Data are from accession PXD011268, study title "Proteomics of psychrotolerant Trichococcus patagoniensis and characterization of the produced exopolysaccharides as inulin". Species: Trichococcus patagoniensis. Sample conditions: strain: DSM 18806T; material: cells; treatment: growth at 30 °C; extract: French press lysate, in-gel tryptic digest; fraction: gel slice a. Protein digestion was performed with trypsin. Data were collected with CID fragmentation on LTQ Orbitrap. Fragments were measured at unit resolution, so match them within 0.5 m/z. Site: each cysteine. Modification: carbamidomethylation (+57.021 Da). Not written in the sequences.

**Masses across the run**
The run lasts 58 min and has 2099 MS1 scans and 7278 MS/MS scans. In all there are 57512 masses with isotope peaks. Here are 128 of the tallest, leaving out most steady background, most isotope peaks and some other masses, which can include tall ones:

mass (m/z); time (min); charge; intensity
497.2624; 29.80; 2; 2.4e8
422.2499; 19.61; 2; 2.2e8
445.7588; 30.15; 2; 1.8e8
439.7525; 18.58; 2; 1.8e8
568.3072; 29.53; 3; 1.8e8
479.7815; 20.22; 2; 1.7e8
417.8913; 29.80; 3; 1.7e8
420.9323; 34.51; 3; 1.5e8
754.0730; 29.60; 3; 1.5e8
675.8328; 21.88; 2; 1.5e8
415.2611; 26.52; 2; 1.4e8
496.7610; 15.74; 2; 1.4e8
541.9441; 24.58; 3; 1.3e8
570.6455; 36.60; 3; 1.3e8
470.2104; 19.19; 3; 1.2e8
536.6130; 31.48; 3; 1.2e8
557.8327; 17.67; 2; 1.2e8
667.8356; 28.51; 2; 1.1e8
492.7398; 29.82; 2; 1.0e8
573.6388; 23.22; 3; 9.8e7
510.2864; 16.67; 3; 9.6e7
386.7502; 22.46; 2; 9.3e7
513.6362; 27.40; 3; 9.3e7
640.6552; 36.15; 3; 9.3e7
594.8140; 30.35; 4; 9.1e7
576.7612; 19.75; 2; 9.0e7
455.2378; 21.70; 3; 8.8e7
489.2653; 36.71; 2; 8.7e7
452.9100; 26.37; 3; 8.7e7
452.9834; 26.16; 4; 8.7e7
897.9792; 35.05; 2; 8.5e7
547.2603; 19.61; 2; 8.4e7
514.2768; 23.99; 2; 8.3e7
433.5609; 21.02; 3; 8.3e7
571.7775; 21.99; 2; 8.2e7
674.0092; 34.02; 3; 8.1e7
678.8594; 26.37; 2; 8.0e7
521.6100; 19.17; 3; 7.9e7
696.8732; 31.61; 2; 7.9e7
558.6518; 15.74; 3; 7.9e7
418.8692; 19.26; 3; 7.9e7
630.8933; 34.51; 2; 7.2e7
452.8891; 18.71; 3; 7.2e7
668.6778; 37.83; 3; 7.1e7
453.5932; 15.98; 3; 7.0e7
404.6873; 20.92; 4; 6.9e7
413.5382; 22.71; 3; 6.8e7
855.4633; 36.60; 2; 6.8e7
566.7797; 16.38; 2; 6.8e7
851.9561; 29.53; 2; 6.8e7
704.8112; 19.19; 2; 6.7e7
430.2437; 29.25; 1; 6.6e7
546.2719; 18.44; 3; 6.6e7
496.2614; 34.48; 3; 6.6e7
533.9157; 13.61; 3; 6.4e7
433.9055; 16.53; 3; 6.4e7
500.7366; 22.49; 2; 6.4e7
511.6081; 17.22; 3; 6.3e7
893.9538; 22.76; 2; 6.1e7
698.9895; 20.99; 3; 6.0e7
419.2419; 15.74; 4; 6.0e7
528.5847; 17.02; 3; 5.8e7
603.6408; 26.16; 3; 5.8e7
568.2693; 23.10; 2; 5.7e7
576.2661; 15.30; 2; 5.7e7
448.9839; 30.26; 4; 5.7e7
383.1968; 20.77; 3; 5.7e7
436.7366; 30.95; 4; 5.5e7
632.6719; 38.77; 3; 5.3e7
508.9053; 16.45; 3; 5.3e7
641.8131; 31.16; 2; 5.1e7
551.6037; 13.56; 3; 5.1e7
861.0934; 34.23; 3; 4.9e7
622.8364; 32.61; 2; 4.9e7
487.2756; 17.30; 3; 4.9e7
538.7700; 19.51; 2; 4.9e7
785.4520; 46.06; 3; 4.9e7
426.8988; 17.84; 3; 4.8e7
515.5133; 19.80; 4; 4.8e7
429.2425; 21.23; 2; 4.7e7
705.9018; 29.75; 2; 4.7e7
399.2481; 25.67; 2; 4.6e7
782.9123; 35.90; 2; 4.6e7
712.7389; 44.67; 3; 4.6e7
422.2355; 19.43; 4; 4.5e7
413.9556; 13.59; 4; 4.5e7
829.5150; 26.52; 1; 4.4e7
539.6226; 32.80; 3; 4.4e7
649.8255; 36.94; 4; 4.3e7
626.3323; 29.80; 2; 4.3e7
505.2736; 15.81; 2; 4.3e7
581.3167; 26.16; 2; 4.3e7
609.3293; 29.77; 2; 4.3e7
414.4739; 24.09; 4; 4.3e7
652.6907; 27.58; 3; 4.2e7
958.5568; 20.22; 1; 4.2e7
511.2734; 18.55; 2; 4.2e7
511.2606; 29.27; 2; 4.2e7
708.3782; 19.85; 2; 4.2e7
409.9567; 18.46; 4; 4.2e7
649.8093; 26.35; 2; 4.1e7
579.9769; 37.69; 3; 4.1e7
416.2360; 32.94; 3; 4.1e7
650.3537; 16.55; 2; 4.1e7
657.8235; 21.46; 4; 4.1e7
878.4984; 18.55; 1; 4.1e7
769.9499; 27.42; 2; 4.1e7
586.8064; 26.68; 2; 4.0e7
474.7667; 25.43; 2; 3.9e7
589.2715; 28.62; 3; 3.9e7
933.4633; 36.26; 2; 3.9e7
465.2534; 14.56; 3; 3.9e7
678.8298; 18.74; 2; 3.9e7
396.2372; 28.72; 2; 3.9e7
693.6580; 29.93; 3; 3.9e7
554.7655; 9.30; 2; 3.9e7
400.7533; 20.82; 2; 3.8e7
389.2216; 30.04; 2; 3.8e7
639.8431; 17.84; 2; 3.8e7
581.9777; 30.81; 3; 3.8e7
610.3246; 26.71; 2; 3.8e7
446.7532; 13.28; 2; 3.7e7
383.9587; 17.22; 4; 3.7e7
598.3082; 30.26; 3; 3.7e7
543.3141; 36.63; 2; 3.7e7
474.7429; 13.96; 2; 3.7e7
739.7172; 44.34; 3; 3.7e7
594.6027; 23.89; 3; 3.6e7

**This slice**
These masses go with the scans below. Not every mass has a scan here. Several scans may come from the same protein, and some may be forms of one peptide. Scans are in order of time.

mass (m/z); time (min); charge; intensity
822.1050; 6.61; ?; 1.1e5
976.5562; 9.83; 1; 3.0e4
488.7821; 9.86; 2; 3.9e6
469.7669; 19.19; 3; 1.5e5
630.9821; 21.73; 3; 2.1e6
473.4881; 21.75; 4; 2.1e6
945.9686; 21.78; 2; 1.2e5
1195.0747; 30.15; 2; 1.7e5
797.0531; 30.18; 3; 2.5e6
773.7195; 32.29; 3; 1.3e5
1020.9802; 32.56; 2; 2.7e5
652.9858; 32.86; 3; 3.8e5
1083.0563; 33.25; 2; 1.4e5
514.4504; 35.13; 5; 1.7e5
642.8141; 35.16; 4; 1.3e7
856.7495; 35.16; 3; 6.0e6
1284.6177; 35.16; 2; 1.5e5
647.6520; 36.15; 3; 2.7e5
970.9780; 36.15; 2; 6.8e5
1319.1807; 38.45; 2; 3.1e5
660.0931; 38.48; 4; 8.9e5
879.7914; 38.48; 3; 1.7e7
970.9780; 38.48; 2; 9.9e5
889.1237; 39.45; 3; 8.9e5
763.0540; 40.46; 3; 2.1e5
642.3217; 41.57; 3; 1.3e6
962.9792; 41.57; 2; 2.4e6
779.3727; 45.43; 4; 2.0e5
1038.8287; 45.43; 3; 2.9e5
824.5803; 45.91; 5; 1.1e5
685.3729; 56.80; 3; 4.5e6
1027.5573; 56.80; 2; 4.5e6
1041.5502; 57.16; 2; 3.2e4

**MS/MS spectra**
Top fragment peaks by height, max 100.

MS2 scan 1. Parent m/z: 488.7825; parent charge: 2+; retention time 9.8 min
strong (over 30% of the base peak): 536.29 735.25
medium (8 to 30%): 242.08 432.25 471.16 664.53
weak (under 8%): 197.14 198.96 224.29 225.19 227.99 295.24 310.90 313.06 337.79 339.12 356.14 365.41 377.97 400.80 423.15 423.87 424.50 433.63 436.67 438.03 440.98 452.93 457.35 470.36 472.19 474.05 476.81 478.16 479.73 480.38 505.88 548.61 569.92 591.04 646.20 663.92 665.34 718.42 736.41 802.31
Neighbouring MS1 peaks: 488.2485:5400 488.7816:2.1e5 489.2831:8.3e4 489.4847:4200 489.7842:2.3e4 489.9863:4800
Peptide candidates:
* LKAQPTYR: secure
Fragment matches: 242.08 -> b2, 313.06 -> b3, 432.25 -> y7++, 440.98 -> b4, 479.73 -> precursor-H2O++, 536.29 -> y4, 646.20 -> y5-H2O, 664.53 -> y5, 665.34 -> y5 isotope, 735.25 -> y6, 736.41 -> y6 isotope

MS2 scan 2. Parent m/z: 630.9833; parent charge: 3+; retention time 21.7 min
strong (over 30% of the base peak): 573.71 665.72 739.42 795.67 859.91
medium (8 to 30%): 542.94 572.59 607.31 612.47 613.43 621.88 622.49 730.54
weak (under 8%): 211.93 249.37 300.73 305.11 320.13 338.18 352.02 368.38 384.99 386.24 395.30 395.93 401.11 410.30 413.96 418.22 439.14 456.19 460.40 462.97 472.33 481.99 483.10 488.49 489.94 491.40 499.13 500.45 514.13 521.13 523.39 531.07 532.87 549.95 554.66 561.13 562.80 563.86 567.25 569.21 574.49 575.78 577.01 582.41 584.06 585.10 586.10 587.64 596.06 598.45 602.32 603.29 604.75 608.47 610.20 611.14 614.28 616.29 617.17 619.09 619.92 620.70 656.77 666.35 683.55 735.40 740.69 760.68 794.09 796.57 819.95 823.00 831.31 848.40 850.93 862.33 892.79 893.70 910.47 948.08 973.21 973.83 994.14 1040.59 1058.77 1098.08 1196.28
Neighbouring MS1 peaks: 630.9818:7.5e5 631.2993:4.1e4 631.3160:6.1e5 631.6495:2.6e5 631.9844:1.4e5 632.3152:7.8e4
Peptide candidates:
* ATGALFSGQDEKYKGYR: secure
Fragment matches: 573.71 -> y15+++, 603.29 -> b12++, 607.31 -> y16+++, 613.43 -> y10-H2O++, 622.49 -> y10++, 665.72 -> y11++, 730.54 -> y12-H2O++, 739.42 -> y12++, 795.67 -> y13++, 859.91 -> y15++, 910.47 -> y16++

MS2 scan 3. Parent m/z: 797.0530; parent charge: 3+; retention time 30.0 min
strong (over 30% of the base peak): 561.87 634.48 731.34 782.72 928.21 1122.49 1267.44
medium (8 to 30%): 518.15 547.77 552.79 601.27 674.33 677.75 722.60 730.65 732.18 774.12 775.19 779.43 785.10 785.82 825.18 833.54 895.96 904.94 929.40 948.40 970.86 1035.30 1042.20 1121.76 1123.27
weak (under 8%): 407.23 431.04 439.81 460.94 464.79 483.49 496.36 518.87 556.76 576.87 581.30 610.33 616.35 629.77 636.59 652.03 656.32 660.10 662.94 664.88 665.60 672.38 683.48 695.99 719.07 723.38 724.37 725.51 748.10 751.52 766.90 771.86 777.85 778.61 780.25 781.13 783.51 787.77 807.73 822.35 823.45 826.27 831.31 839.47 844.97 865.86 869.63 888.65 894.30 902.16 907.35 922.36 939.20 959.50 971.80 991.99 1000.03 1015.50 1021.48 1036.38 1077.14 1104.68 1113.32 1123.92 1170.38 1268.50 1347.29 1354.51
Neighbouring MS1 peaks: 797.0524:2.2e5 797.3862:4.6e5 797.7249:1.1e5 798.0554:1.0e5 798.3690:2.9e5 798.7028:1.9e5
Peptide candidates:
* GYREAFTPLSPGANPSYSSPYK: secure
Fragment matches: 518.15 -> b9++, 561.87 -> b10++, 601.27 -> b11-H2O++, 634.48 -> y12++, 674.33 -> b13++, 677.75 -> y13++, 731.34 -> b14++, 782.72 -> y15++, 825.18 -> b7, 826.27 -> b7 isotope, 833.54 -> y16++, 895.96 -> b17-H2O++, 904.94 -> b17++, 922.36 -> b8, 928.21 -> y8, 929.40 -> y8 isotope, 948.40 -> b18++, 1035.30 -> b9, 1036.38 -> b9 isotope, 1042.20 -> y9, 1113.32 -> y10, 1121.76 -> b21++, 1170.38 -> y11, 1267.44 -> y12, 1268.50 -> y12 isotope, 1354.51 -> y13

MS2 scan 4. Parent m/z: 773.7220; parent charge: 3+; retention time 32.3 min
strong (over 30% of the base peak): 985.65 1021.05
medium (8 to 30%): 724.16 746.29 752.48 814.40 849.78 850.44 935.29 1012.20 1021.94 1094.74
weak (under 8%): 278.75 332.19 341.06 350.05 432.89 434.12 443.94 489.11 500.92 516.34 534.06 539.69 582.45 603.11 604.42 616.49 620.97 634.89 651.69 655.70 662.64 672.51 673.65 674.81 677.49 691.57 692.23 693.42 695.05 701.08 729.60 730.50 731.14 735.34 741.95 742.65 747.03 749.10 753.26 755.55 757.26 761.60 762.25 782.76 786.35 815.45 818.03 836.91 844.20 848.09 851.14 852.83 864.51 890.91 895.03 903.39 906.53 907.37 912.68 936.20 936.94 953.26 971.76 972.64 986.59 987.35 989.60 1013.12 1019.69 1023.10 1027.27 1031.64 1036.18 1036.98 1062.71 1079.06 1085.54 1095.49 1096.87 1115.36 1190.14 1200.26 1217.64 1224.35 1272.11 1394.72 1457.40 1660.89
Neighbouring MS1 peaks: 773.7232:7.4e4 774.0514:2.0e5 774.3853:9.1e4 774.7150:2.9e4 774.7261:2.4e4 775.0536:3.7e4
Peptide candidates:
* MM(ox)ATGIAGIGLATDSM(ox)SAVKYAK: favoured
* M(ox)MATGIAGIGLATDSM(ox)SAVKYAK: outside chance
Fragment matches for the leading candidate: 701.08 -> y13++, 724.16 -> y22-H2O+++, 729.60 -> y14++, 814.40 -> y16++, 849.78 -> y17++, 935.29 -> y19++, 985.65 -> y20++, 1012.20 -> y21-H2O++, 1021.05 -> y21++, 1094.74 -> y22++, 1115.36 -> y10

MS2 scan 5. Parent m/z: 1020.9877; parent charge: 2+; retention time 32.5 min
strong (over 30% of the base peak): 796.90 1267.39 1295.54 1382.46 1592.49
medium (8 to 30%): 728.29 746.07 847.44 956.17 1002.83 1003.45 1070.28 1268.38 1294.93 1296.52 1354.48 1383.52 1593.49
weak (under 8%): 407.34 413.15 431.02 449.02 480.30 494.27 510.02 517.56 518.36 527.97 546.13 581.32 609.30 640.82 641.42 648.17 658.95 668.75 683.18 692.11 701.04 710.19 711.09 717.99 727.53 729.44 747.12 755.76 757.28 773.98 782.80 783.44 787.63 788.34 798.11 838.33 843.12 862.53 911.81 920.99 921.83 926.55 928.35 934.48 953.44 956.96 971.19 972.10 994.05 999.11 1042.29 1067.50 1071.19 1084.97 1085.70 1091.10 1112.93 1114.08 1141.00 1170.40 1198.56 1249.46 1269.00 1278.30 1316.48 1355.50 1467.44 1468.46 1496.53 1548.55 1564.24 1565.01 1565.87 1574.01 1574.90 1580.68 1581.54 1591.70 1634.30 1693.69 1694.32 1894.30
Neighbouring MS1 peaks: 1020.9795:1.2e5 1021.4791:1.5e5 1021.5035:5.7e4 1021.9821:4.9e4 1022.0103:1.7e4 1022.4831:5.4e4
Peptide candidates:
* EAFTPLSPGANPS(fo)YSSPYK: uncertain
* EAFTPLSPGANPSYS(fo)SPYK: uncertain
Fragment matches for the leading candidate: 431.02 -> b4-H2O, 449.02 -> b4, 648.17 -> y12++, 658.95 -> b6, 728.29 -> b7-H2O, 729.44 -> b7-H2O isotope, 746.07 -> b7, 747.12 -> b7 isotope, 796.90 -> y15++, 847.44 -> y16++, 953.44 -> b10-H2O, 956.17 -> y8, 971.19 -> b10, 972.10 -> b10 isotope, 1070.28 -> y9, 1071.19 -> y9 isotope, 1295.54 -> y12, 1296.52 -> y12 isotope, 1382.46 -> y13, 1383.52 -> y13 isotope, 1592.49 -> y15, 1593.49 -> y15 isotope

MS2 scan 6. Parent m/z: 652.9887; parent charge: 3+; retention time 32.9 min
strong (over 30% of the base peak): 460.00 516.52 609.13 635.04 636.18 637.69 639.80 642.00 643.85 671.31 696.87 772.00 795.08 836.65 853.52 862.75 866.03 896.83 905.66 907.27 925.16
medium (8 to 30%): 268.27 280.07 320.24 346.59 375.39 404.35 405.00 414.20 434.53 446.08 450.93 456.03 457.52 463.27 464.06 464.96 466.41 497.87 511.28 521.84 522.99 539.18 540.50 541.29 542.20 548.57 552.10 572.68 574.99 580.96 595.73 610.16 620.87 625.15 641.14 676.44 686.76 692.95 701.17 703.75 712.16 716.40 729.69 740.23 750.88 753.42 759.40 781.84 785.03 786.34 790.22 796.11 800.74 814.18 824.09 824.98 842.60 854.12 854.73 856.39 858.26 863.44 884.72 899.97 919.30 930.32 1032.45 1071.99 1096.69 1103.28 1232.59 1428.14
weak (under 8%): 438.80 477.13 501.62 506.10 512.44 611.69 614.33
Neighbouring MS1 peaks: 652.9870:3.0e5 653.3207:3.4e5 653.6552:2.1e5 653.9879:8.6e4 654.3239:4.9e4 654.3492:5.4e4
Peptide candidates:
* MM(ox)ATGIAGIGLATDSM(ox)SAVK: uncertain
* M(ox)MATGIAGIGLATDSM(ox)SAVK: outside chance
Fragment matches for the leading candidate: 404.35 -> y4, 460.00 -> b10++, 516.52 -> b11++, 548.57 -> y11++, 703.75 -> b15++, 753.42 -> y7, 856.39 -> b18++, 896.83 -> b19-H2O++, 919.30 -> b10, 925.16 -> y9, 1032.45 -> b11

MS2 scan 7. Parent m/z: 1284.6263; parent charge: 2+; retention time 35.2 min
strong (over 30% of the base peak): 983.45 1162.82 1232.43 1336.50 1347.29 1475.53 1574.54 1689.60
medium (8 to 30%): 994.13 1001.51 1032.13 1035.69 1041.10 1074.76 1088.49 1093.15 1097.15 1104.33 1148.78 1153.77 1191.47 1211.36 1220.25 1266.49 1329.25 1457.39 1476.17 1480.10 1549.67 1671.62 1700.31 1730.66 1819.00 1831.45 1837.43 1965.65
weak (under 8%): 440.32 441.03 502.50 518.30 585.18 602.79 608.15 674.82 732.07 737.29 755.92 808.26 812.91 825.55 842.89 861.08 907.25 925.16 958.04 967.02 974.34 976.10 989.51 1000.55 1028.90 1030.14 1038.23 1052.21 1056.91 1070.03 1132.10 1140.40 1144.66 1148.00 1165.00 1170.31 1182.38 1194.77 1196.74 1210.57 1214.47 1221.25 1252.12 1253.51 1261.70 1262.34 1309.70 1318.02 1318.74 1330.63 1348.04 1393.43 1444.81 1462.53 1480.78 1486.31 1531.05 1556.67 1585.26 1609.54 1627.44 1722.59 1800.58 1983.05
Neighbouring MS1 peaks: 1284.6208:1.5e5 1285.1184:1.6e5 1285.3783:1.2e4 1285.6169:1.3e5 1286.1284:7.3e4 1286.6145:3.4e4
Peptide candidates:
* SVSTIDFEDVKDGSSYTWAVHPK: secure
Fragment matches: 585.18 -> b6-H2O, 732.07 -> b7-H2O, 737.29 -> y6, 861.08 -> b8-H2O, 976.10 -> b9-H2O, 983.45 -> y17++, 994.13 -> b9, 1001.51 -> y8, 1041.10 -> y18++, 1088.49 -> y9, 1093.15 -> b10, 1097.15 -> y19++, 1148.00 -> y20++, 1162.82 -> b21++, 1191.47 -> y21++, 1211.36 -> b22++, 1214.47 -> y11-H2O, 1232.43 -> y11, 1336.50 -> b12, 1347.29 -> y12, 1393.43 -> b13, 1457.39 -> y13-H2O, 1462.53 -> b14-H2O, 1475.53 -> y13, 1549.67 -> b15-H2O, 1556.67 -> y14-H2O, 1574.54 -> y14, 1671.62 -> y15-H2O, 1689.60 -> y15, 1730.66 -> b16, 1800.58 -> y16-H2O, 1831.45 -> b17, 1965.65 -> y17

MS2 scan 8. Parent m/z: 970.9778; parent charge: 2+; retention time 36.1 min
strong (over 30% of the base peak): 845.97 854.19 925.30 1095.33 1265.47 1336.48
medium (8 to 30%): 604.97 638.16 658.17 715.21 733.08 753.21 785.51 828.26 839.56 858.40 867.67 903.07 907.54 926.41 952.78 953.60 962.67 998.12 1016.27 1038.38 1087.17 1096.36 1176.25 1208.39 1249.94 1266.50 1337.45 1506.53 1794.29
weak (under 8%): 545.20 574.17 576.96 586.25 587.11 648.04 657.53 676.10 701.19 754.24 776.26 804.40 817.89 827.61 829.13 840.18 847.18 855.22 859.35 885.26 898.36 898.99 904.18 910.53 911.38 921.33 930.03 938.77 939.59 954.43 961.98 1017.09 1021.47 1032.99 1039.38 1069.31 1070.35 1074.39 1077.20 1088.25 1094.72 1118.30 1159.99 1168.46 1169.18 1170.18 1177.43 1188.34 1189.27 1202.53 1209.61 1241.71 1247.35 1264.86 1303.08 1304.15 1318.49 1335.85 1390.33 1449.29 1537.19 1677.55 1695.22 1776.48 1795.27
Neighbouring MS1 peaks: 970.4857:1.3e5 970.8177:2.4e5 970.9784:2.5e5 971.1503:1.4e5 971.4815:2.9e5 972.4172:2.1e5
Peptide candidates:
* MMATGIAGIGLATDSM(ox)SAVK: secure
Fragment matches: 587.11 -> b6-H2O, 604.97 -> b6, 638.16 -> y6, 648.04 -> a7, 658.17 -> b7-H2O, 676.10 -> b7, 715.21 -> b8-H2O, 733.08 -> b8, 753.21 -> y7, 754.24 -> y7 isotope, 828.26 -> b9-H2O, 829.13 -> b9-H2O isotope, 845.97 -> b9, 854.19 -> y8, 855.22 -> y8 isotope, 885.26 -> b10-H2O, 903.07 -> b10, 904.18 -> b10 isotope, 925.30 -> y9, 926.41 -> y9 isotope, 962.67 -> precursor-NH3++, 1016.27 -> b11, 1017.09 -> b11 isotope, 1038.38 -> y10, 1039.38 -> y10 isotope, 1069.31 -> b12-H2O, 1070.35 -> b12-H2O isotope, 1087.17 -> b12, 1088.25 -> b12 isotope, 1095.33 -> y11, 1096.36 -> y11 isotope, 1188.34 -> b13, 1189.27 -> b13 isotope, 1208.39 -> y12, 1247.35 -> y13-H2O, 1265.47 -> y13, 1266.50 -> y13 isotope, 1318.49 -> y14-H2O, 1336.48 -> y14, 1337.45 -> y14 isotope, 1506.53 -> y16, 1677.55 -> b18-H2O

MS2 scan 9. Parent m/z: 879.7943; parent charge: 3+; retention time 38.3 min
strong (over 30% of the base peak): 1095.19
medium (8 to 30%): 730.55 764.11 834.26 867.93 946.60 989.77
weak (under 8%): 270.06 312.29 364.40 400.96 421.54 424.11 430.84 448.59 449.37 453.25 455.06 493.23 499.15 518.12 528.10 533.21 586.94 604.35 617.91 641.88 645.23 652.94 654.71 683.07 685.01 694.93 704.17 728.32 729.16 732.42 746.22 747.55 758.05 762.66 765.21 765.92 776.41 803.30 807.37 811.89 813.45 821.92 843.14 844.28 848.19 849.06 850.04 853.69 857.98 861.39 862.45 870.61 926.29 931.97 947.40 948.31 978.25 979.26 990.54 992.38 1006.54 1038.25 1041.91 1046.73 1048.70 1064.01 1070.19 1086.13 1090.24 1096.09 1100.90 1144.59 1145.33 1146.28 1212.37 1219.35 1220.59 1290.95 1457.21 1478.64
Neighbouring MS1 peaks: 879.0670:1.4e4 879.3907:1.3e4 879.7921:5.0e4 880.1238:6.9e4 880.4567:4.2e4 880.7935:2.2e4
Peptide candidates:
* EAFTPLSPGANPSYSSPYKGALAALK: probable
Fragment matches: 730.55 -> y22+++, 764.11 -> y23+++, 834.26 -> y16++, 946.60 -> y19++, 989.77 -> y20++ or b19-NH3++, 1046.73 -> y21++, 1095.19 -> y22++

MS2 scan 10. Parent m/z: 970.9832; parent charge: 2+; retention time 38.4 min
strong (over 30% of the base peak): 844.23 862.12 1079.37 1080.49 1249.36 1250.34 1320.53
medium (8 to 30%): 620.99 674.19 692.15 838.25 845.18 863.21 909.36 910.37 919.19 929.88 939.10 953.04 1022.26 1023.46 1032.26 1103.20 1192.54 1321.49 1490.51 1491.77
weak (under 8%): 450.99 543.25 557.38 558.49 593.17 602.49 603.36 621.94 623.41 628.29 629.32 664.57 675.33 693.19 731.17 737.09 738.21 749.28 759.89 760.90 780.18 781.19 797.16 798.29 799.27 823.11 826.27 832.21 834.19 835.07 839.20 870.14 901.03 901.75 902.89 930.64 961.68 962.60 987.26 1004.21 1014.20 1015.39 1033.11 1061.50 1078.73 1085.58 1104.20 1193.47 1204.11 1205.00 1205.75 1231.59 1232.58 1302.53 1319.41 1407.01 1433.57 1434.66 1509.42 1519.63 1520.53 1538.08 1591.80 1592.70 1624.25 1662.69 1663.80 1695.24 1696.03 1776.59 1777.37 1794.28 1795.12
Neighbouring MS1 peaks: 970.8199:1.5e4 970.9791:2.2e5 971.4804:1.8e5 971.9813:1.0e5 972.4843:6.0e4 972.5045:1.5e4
Peptide candidates:
* MM(ox)ATGIAGIGLATDSMSAVK: uncertain
* M(ox)MATGIAGIGLATDSMSAVK: uncertain
Fragment matches for the leading candidate: 450.99 -> b4, 593.17 -> a6, 620.99 -> b6, 674.19 -> b7-H2O, 675.33 -> b7-H2O isotope, 692.15 -> b7, 693.19 -> b7 isotope, 731.17 -> b8-H2O, 737.09 -> y7, 738.21 -> y7 isotope, 749.28 -> b8, 834.19 -> a9, 838.25 -> y8, 839.20 -> y8 isotope, 844.23 -> b9-H2O, 845.18 -> b9-H2O isotope, 862.12 -> b9, 863.21 -> b9 isotope, 909.36 -> y9, 910.37 -> y9 isotope, 919.19 -> b10, 1014.20 -> b11-H2O, 1015.39 -> b11-H2O isotope, 1022.26 -> y10, 1032.26 -> b11, 1033.11 -> b11 isotope, 1079.37 -> y11, 1080.49 -> y11 isotope, 1103.20 -> b12, 1104.20 -> b12 isotope, 1192.54 -> y12, 1193.47 -> y12 isotope, 1249.36 -> y13, 1250.34 -> y13 isotope, 1302.53 -> y14-H2O, 1319.41 -> b14, 1320.53 -> y14, 1321.49 -> y14 isotope, 1433.57 -> y15, 1434.66 -> y15 isotope, 1490.51 -> y16, 1662.69 -> y18, 1663.80 -> y18 isotope, 1776.59 -> b19-H2O

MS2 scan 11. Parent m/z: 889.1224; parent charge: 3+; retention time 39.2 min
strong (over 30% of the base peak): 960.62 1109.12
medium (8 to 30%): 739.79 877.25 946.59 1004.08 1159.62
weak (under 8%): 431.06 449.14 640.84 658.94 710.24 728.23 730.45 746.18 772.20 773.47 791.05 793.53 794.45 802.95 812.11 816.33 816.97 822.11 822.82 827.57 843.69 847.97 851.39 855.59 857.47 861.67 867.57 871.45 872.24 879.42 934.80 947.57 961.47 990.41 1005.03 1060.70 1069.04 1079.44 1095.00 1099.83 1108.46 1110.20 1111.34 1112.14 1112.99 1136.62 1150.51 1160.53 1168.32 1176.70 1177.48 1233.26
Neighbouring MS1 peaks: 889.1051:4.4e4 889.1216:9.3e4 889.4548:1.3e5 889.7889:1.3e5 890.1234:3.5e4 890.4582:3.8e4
Peptide candidates:
* EAFTPLSPGANPS(fo)YSSPYKGALAALK: outside chance
* EAFTPLSPGANPSYS(fo)SPYKGALAALK: outside chance
* EAFTPLSPGANPSYSS(fo)PYKGALAALK: outside chance
Fragment matches for the leading candidate: 449.14 -> b4, 739.79 -> y22+++, 746.18 -> b7, 857.47 -> b17-H2O++, 960.62 -> y19++, 1004.08 -> y20++, 1060.70 -> y21++, 1109.12 -> y22++, 1233.26 -> y24++

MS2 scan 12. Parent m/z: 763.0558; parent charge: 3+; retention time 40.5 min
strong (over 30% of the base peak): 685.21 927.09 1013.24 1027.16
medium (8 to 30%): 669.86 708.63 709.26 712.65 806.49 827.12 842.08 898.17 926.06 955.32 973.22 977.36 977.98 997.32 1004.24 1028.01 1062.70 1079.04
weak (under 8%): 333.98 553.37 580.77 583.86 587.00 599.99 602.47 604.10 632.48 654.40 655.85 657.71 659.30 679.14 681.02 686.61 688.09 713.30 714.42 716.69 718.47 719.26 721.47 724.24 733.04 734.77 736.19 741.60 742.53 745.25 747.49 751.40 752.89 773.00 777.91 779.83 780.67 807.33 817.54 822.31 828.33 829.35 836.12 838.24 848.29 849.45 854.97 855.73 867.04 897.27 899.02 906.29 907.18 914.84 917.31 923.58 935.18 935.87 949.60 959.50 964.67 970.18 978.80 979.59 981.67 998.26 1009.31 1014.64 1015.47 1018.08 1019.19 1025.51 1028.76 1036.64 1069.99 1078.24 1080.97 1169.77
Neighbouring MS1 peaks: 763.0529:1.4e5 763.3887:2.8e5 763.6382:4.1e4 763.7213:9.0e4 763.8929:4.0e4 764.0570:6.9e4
Peptide candidates:
* MMATGIAGIGLATDSMSAVKYAK: secure
Fragment matches: 712.65 -> y14-H2O++, 806.49 -> y16++, 842.08 -> y17++, 927.09 -> y19++, 977.36 -> y20++, 1004.24 -> y21-H2O++, 1013.24 -> y21++, 1079.04 -> y22++

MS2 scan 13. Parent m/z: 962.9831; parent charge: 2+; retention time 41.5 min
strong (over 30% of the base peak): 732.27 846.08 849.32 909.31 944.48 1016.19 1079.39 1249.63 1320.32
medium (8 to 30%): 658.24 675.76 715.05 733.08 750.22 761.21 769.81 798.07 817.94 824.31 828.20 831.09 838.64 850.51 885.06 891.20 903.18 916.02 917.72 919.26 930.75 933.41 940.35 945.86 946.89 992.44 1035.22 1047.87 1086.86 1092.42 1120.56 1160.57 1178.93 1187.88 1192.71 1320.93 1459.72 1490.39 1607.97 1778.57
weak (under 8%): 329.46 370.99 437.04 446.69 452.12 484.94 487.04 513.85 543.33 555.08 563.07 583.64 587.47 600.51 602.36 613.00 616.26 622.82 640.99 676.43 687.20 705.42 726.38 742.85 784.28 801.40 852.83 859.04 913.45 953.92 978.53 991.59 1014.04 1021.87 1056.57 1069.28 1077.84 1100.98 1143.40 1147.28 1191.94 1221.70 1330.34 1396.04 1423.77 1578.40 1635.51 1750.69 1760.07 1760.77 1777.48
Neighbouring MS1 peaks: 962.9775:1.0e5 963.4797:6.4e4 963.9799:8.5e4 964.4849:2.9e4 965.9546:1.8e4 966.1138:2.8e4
Against scan 8, this peptide measures about 15.99 Da lighter. Shared peaks include scan 8's b9, b10 and b11. Moved by the same mass: scan 8's y9 to 909.31, y11 to 1079.39, y13 to 1249.63, y14 to 1320.32, y16 to 1490.39.
Peptide candidates:
* MMATGIAGIGLATDSMSAVK: probable
Fragment matches: 658.24 -> b7-H2O, 715.05 -> b8-H2O, 828.20 -> b9-H2O, 846.08 -> b9, 885.06 -> b10-H2O, 891.20 -> y9-H2O, 903.18 -> b10, 909.31 -> y9, 953.92 -> precursor-H2O++, 1016.19 -> b11, 1069.28 -> b12-H2O, 1079.39 -> y11, 1249.63 -> y13, 1320.32 -> y14, 1490.39 -> y16, 1750.69 -> a19, 1760.77 -> b19-H2O, 1778.57 -> b19

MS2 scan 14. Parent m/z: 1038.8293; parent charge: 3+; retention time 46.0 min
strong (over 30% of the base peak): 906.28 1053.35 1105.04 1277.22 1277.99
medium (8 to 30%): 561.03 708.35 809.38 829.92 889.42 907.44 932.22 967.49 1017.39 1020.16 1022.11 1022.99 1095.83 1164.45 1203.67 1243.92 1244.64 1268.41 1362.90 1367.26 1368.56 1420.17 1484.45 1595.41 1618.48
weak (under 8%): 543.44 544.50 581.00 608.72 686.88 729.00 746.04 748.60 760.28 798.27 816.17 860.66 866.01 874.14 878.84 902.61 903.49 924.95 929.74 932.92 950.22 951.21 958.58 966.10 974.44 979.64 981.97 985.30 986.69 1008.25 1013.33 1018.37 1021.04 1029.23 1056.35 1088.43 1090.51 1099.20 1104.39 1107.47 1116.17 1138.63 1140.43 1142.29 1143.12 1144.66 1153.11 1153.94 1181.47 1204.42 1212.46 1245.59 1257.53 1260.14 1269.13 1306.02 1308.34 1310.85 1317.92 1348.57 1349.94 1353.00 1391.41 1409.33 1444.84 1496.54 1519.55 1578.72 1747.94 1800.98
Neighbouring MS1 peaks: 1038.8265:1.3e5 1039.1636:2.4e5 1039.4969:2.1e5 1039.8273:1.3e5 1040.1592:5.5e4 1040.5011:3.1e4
Peptide candidates:
* VVRDEEGFPIDYVVEGEQFPTFGNNEK: secure
Fragment matches: 561.03 -> y5, 708.35 -> y6, 748.60 -> y13++, 760.28 -> b13++, 798.27 -> y14++, 906.28 -> y8, 907.44 -> y8 isotope, 932.22 -> b8, 967.49 -> b17++, 986.69 -> y17++, 1029.23 -> b9, 1053.35 -> y9, 1095.83 -> b19-H2O++, 1105.04 -> b19++, 1142.29 -> b10, 1164.45 -> y10-NH3, 1181.47 -> y10, 1203.67 -> b21++, 1257.53 -> b11, 1268.41 -> b22-H2O++, 1277.22 -> b22++, 1306.02 -> b23++, 1362.90 -> b24++, 1367.26 -> y12, 1420.17 -> b25++, 1484.45 -> b26++, 1496.54 -> y13, 1519.55 -> b13, 1595.41 -> y14, 1618.48 -> b14

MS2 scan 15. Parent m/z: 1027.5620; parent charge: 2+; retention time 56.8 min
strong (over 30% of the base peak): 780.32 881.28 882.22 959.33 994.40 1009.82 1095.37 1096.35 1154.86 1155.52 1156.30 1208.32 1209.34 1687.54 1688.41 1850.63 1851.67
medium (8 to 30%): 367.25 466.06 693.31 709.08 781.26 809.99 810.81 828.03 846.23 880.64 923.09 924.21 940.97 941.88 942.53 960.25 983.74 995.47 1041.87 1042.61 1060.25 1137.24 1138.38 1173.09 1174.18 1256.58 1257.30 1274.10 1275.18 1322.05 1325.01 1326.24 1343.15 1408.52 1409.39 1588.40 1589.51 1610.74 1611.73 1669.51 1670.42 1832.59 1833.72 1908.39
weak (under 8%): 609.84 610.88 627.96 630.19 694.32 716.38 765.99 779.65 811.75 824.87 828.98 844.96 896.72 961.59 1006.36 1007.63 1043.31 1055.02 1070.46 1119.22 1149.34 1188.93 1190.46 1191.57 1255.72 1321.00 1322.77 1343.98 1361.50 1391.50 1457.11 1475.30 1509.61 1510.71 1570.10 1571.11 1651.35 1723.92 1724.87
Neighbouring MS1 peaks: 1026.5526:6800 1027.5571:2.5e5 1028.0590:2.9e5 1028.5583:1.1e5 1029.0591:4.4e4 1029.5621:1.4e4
Peptide candidates:
* NSEITTSILTITSNIVYGK: secure
Fragment matches: 367.25 -> y3, 466.06 -> y4, 627.96 -> b6-H2O, 693.31 -> y6, 694.32 -> y6 isotope, 780.32 -> y7, 781.26 -> y7 isotope, 846.23 -> b8, 881.28 -> y8, 882.22 -> y8 isotope, 959.33 -> b9, 960.25 -> b9 isotope, 994.40 -> y9, 995.47 -> y9 isotope, 1043.31 -> b10-NH3, 1060.25 -> b10, 1095.37 -> y10, 1096.35 -> y10 isotope, 1155.52 -> b11-H2O, 1190.46 -> y11-H2O, 1208.32 -> y11, 1256.58 -> b12-H2O, 1361.50 -> b13, 1391.50 -> y13-NH3, 1408.52 -> y13, 1409.39 -> y13 isotope, 1509.61 -> y14, 1510.71 -> y14 isotope, 1610.74 -> y15, 1611.73 -> y15 isotope, 1687.54 -> b16, 1723.92 -> y16, 1724.87 -> y16 isotope, 1833.72 -> b17-NH3, 1850.63 -> b17, 1851.67 -> b17 isotope

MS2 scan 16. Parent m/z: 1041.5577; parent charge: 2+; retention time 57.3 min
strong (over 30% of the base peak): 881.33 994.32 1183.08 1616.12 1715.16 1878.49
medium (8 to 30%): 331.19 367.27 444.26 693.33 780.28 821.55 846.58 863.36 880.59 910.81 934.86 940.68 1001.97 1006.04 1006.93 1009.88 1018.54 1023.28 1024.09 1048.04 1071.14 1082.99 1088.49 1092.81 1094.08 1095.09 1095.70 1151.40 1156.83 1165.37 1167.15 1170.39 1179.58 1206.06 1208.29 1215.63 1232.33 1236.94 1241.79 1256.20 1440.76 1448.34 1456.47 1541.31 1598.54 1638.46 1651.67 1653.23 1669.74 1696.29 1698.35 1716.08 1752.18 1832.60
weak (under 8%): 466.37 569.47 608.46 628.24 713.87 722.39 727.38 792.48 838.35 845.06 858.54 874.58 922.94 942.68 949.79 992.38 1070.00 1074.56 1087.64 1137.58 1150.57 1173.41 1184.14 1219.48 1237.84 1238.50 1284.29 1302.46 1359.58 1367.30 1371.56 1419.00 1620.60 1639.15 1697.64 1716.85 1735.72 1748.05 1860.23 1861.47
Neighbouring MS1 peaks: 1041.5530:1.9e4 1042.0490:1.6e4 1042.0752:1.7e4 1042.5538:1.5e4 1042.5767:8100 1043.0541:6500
Relative to scan 15, this peptide measures about 27.99 Da heavier. The peaks in common include scan 15's y3, y4, y6, y7, y8, y9 and y10. Moved by the same mass: that scan's b10 to 1088.49.
Peptide candidates:
* NSEITTS(fo)ILTITSNIVYGK: uncertain
* NSEITTSILT(fo)ITSNIVYGK: outside chance
* NSEITT(fo)SILTITSNIVYGK: outside chance
Fragment matches for the leading candidate: 331.19 -> b3, 367.27 -> y3, 444.26 -> b4, 466.37 -> y4, 628.24 -> b6-H2O, 693.33 -> y6, 780.28 -> y7, 863.36 -> y8-H2O, 881.33 -> y8, 994.32 -> y9, 1088.49 -> b10, 1095.70 -> y10, 1302.46 -> b12, 1371.56 -> b13-H2O

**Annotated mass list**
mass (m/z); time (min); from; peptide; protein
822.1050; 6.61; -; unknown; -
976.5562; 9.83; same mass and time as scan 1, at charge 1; LKAQPTYR; Formate acetyltransferase (A0A2T5IM95)
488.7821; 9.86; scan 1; LKAQPTYR; Formate acetyltransferase (A0A2T5IM95)
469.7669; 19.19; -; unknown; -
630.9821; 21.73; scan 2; ATGALFSGQDEKYKGYR; Formate acetyltransferase (A0A2T5IM95)
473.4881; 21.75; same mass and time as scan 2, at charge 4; ATGALFSGQDEKYKGYR; Formate acetyltransferase (A0A2T5IM95)
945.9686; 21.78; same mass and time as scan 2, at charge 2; ATGALFSGQDEKYKGYR; Formate acetyltransferase (A0A2T5IM95)
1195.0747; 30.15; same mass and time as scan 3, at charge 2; GYREAFTPLSPGANPSYSSPYK; Formate acetyltransferase (A0A2T5IM95)
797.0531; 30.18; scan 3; GYREAFTPLSPGANPSYSSPYK; Formate acetyltransferase (A0A2T5IM95)
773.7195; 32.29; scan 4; MM(ox)ATGIAGIGLATDSM(ox)SAVKYAK (site uncertain); Formate acetyltransferase (A0A2T5IM95)
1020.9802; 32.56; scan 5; EAFTPLSPGANPS(fo)YSSPYK (site uncertain); Formate acetyltransferase (A0A2T5IM95)
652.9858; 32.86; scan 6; MM(ox)ATGIAGIGLATDSM(ox)SAVK (site uncertain); Formate acetyltransferase (A0A2T5IM95)
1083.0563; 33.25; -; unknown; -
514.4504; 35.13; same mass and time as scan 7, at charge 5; SVSTIDFEDVKDGSSYTWAVHPK; Formate acetyltransferase (A0A2T5IM95)
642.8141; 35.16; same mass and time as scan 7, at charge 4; SVSTIDFEDVKDGSSYTWAVHPK; Formate acetyltransferase (A0A2T5IM95)
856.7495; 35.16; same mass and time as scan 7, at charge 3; SVSTIDFEDVKDGSSYTWAVHPK; Formate acetyltransferase (A0A2T5IM95)
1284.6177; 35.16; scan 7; SVSTIDFEDVKDGSSYTWAVHPK; Formate acetyltransferase (A0A2T5IM95)
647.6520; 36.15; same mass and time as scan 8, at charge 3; MMATGIAGIGLATDSM(ox)SAVK; Formate acetyltransferase (A0A2T5IM95)
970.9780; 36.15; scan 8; MMATGIAGIGLATDSM(ox)SAVK; Formate acetyltransferase (A0A2T5IM95)
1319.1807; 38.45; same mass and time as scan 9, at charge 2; EAFTPLSPGANPSYSSPYKGALAALK; Formate acetyltransferase (A0A2T5IM95)
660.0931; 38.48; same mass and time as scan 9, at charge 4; EAFTPLSPGANPSYSSPYKGALAALK; Formate acetyltransferase (A0A2T5IM95)
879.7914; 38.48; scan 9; EAFTPLSPGANPSYSSPYKGALAALK; Formate acetyltransferase (A0A2T5IM95)
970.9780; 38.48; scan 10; MM(ox)ATGIAGIGLATDSMSAVK (site uncertain); Formate acetyltransferase (A0A2T5IM95)
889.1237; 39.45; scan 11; EAFTPLSPGANPS(fo)YSSPYKGALAALK (only a guess); Formate acetyltransferase (A0A2T5IM95), if the peptide is right
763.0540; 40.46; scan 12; MMATGIAGIGLATDSMSAVKYAK; Formate acetyltransferase (A0A2T5IM95)
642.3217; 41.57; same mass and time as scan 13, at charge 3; MMATGIAGIGLATDSMSAVK; Formate acetyltransferase (A0A2T5IM95)
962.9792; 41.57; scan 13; MMATGIAGIGLATDSMSAVK; Formate acetyltransferase (A0A2T5IM95)
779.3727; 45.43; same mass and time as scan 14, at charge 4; VVRDEEGFPIDYVVEGEQFPTFGNNEK; Formate acetyltransferase (A0A2T5IM95)
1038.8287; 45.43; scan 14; VVRDEEGFPIDYVVEGEQFPTFGNNEK; Formate acetyltransferase (A0A2T5IM95)
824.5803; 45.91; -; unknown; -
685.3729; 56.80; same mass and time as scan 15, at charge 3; NSEITTSILTITSNIVYGK; Formate acetyltransferase (A0A2T5IM95)
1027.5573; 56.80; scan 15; NSEITTSILTITSNIVYGK; Formate acetyltransferase (A0A2T5IM95)
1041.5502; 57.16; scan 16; NSEITTS(fo)ILTITSNIVYGK (uncertain); Formate acetyltransferase (A0A2T5IM95), if the peptide is right

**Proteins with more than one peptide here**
- Scans 1, 2, 3, 4, 5, 6, 7, 8, 9, 10, 12, 13, 14 and 15: 10 peptides of Formate acetyltransferase (C8U37_10680, A0A2T5IM95). These scans cover residues 513-535, 538-564 and 581-673 of its 756 residues. Scans 11 and 16 may belong here too.